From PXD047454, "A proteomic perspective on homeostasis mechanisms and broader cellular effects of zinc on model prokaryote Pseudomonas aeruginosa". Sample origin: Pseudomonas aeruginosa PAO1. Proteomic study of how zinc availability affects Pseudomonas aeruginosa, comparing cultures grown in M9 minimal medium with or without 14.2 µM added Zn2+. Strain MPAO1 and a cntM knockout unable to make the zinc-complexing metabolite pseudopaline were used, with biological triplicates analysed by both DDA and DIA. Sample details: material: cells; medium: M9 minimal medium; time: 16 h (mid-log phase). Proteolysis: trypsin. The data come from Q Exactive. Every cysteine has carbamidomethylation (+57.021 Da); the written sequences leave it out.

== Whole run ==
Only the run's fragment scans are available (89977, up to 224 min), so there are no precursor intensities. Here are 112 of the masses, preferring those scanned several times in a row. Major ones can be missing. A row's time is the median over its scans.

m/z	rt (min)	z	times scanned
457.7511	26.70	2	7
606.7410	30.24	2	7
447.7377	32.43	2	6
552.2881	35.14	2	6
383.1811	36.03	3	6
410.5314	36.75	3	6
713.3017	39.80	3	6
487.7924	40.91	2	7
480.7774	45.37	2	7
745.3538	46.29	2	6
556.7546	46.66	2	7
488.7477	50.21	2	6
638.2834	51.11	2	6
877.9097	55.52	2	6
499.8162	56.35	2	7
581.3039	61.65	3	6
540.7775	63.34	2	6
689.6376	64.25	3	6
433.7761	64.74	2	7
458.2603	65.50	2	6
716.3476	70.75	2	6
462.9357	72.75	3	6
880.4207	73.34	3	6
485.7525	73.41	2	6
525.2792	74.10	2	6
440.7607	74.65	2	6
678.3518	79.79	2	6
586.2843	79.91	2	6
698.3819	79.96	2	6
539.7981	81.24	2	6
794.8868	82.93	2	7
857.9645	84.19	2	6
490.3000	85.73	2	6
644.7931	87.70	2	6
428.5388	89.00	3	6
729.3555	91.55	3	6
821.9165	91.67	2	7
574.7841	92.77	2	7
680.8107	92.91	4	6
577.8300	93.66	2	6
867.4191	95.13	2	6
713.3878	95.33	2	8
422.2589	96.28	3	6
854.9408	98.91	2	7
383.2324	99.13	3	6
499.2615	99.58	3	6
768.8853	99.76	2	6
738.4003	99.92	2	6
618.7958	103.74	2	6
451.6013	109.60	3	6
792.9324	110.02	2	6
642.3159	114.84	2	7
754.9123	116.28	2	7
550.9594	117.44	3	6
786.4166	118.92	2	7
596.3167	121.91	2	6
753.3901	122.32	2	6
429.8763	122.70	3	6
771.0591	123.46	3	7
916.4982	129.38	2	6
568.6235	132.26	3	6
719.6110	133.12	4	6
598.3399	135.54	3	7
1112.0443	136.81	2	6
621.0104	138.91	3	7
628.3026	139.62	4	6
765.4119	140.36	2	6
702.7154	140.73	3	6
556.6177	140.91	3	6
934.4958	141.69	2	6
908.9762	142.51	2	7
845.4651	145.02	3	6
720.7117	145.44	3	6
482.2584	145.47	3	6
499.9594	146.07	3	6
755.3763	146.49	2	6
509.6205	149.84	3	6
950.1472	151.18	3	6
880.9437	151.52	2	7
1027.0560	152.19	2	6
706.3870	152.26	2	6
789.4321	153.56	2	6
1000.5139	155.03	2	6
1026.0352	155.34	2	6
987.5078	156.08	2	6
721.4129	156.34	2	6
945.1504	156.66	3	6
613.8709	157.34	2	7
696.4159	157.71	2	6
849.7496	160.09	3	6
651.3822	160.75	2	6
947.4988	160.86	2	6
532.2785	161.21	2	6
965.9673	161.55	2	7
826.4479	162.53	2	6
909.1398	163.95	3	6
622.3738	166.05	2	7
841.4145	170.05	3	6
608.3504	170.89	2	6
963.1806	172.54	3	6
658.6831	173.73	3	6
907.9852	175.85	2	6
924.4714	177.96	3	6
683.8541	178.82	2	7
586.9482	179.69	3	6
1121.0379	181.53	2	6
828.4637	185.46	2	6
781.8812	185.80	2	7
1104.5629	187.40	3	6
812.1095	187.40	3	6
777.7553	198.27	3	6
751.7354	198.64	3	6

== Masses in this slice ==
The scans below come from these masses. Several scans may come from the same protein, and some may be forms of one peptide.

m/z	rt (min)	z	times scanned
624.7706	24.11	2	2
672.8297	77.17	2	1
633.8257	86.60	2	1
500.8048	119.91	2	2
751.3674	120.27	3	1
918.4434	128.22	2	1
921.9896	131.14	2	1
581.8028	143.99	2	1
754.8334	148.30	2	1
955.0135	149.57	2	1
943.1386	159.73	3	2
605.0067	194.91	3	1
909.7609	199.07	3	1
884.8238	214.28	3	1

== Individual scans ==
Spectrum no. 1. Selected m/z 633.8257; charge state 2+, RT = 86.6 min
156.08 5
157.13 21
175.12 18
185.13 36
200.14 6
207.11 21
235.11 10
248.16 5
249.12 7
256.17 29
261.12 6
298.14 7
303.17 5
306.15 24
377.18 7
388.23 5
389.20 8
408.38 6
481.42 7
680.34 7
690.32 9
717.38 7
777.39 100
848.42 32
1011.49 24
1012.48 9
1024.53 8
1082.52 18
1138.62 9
Likeliest peptide: IAAYAPYENVR
Est. probability: 99%
Other contenders: -
Source protein: Probable oligopeptidase (PA1304, Q9I440)
Peaks accounted for:
y6	777.39
b2	185.13
y7	848.42
b3	256.17
int(AAY)	306.15
y8	1011.49
a2	157.13
int(AY-CO)	207.11
y1	175.12
y9	1082.52
int(AY)	235.11
y6 2+	389.20
int(AAYA)	377.18
y5	680.34
int(PY)	261.12
y3	388.23

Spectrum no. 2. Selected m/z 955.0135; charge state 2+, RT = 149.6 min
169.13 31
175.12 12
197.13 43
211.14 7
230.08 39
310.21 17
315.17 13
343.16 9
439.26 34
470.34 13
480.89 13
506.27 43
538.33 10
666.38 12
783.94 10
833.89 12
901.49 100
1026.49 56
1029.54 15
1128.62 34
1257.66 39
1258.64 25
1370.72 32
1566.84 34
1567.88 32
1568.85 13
Likeliest peptide: DGGLPVIEVQPQGLPAYR
Est. probability: 99%
Other contenders: -
Source protein: Probable oligopeptidase (PA1304, Q9I440)
Peaks accounted for:
y8	901.49
int(PV)	197.13
y4	506.27
b3	230.08
y11	1257.66
int(PVIE)	439.26
y14	1566.84
y10	1128.62
y12	1370.72
int(PV-CO)	169.13
int(LPV)	310.21
y9	1029.54
a4	315.17
y1	175.12
int(PVIEVQ)	666.38
y14 2+	783.94
b4	343.16
int(LP)	211.14

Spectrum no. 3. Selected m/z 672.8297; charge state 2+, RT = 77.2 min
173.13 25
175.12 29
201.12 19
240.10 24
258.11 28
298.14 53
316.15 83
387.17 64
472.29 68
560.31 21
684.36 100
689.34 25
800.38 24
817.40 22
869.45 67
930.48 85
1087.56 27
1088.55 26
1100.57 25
Likeliest peptide: EQFAGQPDSPLR
Est. probability: 90%
Other contenders: -
Source protein: Ribosomal RNA small subunit methyltransferase E (PA0419, Q9I694)
Peaks accounted for:
y6	684.36
y4	472.29
y8	869.45
b3-H2O	387.17
y1	175.12
b2	258.11
b2-H2O	240.10
Likely interfering peptide: VTDVLQEGQEVK, charge 2, m/z 672.85; its peaks: b2 201.12, b3 316.15, y6 689.34, y7 817.40, y8 930.48

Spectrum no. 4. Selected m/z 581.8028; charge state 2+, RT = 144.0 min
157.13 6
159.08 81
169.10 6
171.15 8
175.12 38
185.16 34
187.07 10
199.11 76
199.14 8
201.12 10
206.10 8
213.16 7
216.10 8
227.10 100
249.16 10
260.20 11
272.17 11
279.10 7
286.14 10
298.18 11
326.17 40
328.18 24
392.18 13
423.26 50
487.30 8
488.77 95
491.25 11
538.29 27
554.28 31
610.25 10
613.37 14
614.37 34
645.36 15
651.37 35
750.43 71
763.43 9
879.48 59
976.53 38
Likeliest peptide: DAPEVLDYLK
Est. probability: 99%
Other contenders: -
Source protein: Probable oligopeptidase (PA1304, Q9I440)
Peaks accounted for:
int(PE)	227.10
y8 2+	488.77
a2	159.08
int(PE-CO)	199.11
y6	750.43
y7	879.48
y3	423.26
int(PEV)	326.17
y8	976.53
y5	651.37
int(VL-CO)	185.16
int(PEVLD)	554.28
y4	538.29
int(VLD)	328.18
int(LDY)	392.18
y2	260.20
int(VLDY)	491.25
b2	187.07
int(DY)	279.10
int(VL)	213.16
int(AP)	169.10

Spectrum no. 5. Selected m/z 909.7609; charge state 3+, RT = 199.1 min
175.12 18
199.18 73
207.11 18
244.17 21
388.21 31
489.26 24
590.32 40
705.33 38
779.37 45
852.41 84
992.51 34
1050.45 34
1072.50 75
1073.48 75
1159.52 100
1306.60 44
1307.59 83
Likeliest peptide: LIFGCSEAGDLGSLFSGYFDTTSGPK with an M+1 precursor
Est. probability: 90%
Other contenders: -
Source protein: Enolase-phosphatase E1 (mtnC, Q9I340)
Peaks accounted for:
y11	1159.52
y8	852.41
b13	1307.59
y10	1072.50
a2	199.18
y12	1306.60
y6	590.32
y7	705.33
b10	1050.45
y4	388.21
y5	489.26
y2	244.17

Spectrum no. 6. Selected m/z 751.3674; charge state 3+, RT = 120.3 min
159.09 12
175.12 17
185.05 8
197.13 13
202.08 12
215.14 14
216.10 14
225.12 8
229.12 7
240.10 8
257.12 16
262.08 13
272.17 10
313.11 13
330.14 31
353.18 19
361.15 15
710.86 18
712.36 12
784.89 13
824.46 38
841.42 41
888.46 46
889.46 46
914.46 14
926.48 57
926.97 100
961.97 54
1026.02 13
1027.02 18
Likeliest peptide: SNQAGINFALYQAEEPRSTR
Est. probability: 85%
Other contenders: -
Peaks accounted for:
y16 2+	926.48
y17 2+	961.97
y15-NH3 2+	889.46
y14 2+	841.42
b3	330.14
y12 2+	710.86
y1	175.12
int(QAG)	257.12
y18 2+	1026.02
b3-NH3	313.11
b2	202.08
b2-NH3	185.05

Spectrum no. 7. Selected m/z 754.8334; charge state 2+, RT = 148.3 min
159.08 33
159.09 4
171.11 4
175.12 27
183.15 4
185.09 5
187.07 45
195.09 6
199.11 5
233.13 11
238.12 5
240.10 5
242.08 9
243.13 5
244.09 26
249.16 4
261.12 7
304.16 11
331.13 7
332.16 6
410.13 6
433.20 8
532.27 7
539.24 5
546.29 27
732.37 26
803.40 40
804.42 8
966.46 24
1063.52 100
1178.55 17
Likeliest peptide: DAGSDPYAWLEER
Est. probability: 99%
Other contenders: -
Source protein: Probable oligopeptidase (PA1304, Q9I440)
Peaks accounted for:
y8	1063.52
b2	187.07
y6	803.40
a2	159.08
y4	546.29
y1	175.12
y5	732.37
b3	244.09
y7	966.46
y9	1178.55
int(PY-CO)	233.13
y2	304.16
y3	433.20
y8 2+	532.27
int(PY)	261.12
b4	331.13
int(PYA)	332.16
int(LE)	243.13

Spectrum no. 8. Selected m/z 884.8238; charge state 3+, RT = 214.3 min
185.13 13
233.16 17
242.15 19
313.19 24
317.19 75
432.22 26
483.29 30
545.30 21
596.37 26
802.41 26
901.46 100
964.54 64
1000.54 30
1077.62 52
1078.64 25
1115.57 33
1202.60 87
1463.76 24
Likeliest peptide: IAGAIGLPAAEILFLSDVVQELDAAR
Est. probability: 99%
Other contenders: -
Source protein: Enolase-phosphatase E1 (mtnC, Q9I340)
Peaks accounted for:
y8	901.46
y11	1202.60
y3	317.19
b11	964.54
b12	1077.62
y10	1115.57
b6	483.29
y9	1000.54
y4	432.22
y7	802.41
b7	596.37
b4	313.19
y5	545.30
b3	242.15
b2	185.13

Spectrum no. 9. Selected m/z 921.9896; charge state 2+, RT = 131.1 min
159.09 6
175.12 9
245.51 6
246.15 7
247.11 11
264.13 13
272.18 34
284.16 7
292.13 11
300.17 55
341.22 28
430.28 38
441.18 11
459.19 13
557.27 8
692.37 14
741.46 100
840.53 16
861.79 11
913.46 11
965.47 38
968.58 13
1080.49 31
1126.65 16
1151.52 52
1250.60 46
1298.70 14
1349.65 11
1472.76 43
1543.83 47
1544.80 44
Likeliest peptide: IWASSGDGTQVPVSLVAR
Est. probability: 99%
Other contenders: -
Source protein: Probable oligopeptidase (PA1304, Q9I440)
Peaks accounted for:
y7	741.46
b2	300.17
y15	1472.76
a2	272.18
y11	1126.65
y8	840.53
y13	1298.70
y9	968.58
parent-NH3 2+	913.46
y1	175.12
y2	246.15
int(PVS)	284.16
imm(W)	159.09
Likely interfering peptide: QYTTVVADTGDFDAIAR, charge 2, m/z 921.95; its peaks: b2 292.13, y4 430.28, y6 692.37, y9 965.47, y10 1080.49, b11 1151.52, y12 1250.60

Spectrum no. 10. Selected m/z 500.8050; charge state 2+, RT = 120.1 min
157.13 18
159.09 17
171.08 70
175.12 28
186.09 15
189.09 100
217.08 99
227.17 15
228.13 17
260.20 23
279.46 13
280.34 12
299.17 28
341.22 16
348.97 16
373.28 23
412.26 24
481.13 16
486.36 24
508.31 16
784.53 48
Likeliest peptide: TDANLLLLK
Est. probability: 99%
Other contenders: -
Source protein: Probable oligopeptidase (PA1304, Q9I440)
Peaks accounted for:
a2	189.09
b2	217.08
y7	784.53
int(ANL)	299.17
int(ANLL)	412.26
y4	486.36
y2	260.20
y3	373.28
int(NL)	228.13
int(NLL)	341.22
int(LL)	227.17
int(AN)	186.09

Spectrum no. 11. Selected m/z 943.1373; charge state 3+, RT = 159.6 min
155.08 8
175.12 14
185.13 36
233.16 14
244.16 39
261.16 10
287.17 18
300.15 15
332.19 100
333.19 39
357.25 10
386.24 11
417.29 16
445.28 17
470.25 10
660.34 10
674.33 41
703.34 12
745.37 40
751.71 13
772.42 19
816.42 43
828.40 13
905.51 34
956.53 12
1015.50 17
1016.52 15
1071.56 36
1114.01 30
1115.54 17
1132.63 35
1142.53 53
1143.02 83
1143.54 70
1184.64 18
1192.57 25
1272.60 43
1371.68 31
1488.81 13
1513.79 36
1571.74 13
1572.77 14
Likeliest peptide: LAFLVGPEGGLSDAEVEQAQAAGFHSAR
Est. probability: 99%
Other contenders: -
Source protein: Ribosomal RNA small subunit methyltransferase E (PA0419, Q9I694)
Peaks accounted for:
b3	332.19
y23 2+	1142.53
y12	1272.60
y8	816.42
y6	674.33
y7	745.37
y3	333.19
b2	185.13
y13	1371.68
y22 2+	1114.01
b4	445.28
y10	1015.50
a4	417.29
y5-H2O 2+	300.15
y1	175.12
int(FL-CO)	233.16
y15	1571.74
y4	470.25
int(FL)	261.16
int(GP)	155.08
Likely interfering peptide: MNKSELIDAIAASADIPK, charge 2, m/z 944.00; its peaks: y2 244.16, y3 357.25, b6 703.34, y8 772.42, y10 956.53, y11 1071.56

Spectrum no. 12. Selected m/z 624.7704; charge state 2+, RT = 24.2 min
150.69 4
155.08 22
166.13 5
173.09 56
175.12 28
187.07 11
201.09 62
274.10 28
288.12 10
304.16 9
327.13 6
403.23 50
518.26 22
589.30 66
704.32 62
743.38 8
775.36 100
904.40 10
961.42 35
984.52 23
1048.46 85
Likeliest peptide: AESGEADADVER
Est. probability: 99%
Other contenders: -
Source protein: Enolase-phosphatase E1 (mtnC, Q9I340)
Peaks accounted for:
y7	775.36
y10	1048.46
y5	589.30
y6	704.32
b2	201.09
a2	173.09
y3	403.23
y9	961.42
int(ESG)	274.10
y1	175.12
y4	518.26
int(GE)	187.07
y8	904.40
b3	288.12
y2	304.16
b4-H2O	327.13

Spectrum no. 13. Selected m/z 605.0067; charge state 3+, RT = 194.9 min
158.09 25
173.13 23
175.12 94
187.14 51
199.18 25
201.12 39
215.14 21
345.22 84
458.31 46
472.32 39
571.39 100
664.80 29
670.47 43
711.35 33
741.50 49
Likeliest peptide: TLEDVSLNAEAVILGLR
Est. probability: 90%
Other contenders: -
Source protein: Probable oligopeptidase (PA1304, Q9I440)
Peaks accounted for:
y5	571.39
y1	175.12
y3	345.22
a2	187.14
y7	741.50
y4	458.31
y6	670.47
int(SL)	201.12
y1-NH3	158.09
int(SL-CO)	173.13
b2	215.14

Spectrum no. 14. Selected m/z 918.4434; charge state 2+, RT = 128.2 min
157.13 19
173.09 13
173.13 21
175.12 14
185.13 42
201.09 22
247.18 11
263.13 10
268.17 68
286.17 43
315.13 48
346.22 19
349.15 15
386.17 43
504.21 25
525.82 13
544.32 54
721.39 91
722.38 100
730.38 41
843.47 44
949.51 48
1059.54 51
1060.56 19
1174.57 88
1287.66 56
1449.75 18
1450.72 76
Likeliest peptide: AENAYLDSELADQAGLR
Est. probability: 99%
Other contenders: -
Source protein: Probable oligopeptidase (PA1304, Q9I440)
Peaks accounted for:
y11	1174.57
y13	1450.72
y12	1287.66
y5	544.32
y10	1059.54
b3	315.13
y8	843.47
b4	386.17
int(LA)	185.13
y7	730.38
b2	201.09
int(LA-CO)	157.13
int(NAY)	349.15
y1	175.12
a2	173.09

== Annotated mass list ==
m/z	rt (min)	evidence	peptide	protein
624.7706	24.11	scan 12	AESGEADADVER	mtnC
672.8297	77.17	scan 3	EQFAGQPDSPLR	Ribosomal RNA small subunit methyltransferase E (Q9I694)
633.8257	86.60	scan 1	IAAYAPYENVR	Probable oligopeptidase (Q9I440)
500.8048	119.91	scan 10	TDANLLLLK	Probable oligopeptidase (Q9I440)
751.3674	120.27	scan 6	SNQAGINFALYQAEEPRSTR	-
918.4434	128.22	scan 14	AENAYLDSELADQAGLR	Probable oligopeptidase (Q9I440)
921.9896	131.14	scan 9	IWASSGDGTQVPVSLVAR	Probable oligopeptidase (Q9I440)
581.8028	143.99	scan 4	DAPEVLDYLK	Probable oligopeptidase (Q9I440)
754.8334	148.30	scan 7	DAGSDPYAWLEER	Probable oligopeptidase (Q9I440)
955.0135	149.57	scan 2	DGGLPVIEVQPQGLPAYR	Probable oligopeptidase (Q9I440)
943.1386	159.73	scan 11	LAFLVGPEGGLSDAEVEQAQAAGFHSAR	Ribosomal RNA small subunit methyltransferase E (Q9I694)
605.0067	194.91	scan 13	TLEDVSLNAEAVILGLR	Probable oligopeptidase (Q9I440)
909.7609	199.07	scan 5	LIFGCSEAGDLGSLFSGYFDTTSGPK with an M+1 precursor	mtnC
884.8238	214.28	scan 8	IAGAIGLPAAEILFLSDVVQELDAAR	mtnC

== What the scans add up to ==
- Scans 1, 2, 4, 7, 9, 10, 13 and 14: 8 peptides of Probable oligopeptidase (PA1304, Q9I440). These scans cover residues 12-51, 317-351, 419-436, 596-606 and 641-649 of its 683 residues.
- Scans 3 and 11: 2 peptides of Ribosomal RNA small subunit methyltransferase E (PA0419, Q9I694). These scans cover residues 67-78 and 186-213 of its 240 residues.
- Scans 5, 8 and 12: 3 peptides of Enolase-phosphatase E1 (mtnC, Q9I340). These scans cover residues 54-65, 135-160 and 169-194 of its 249 residues.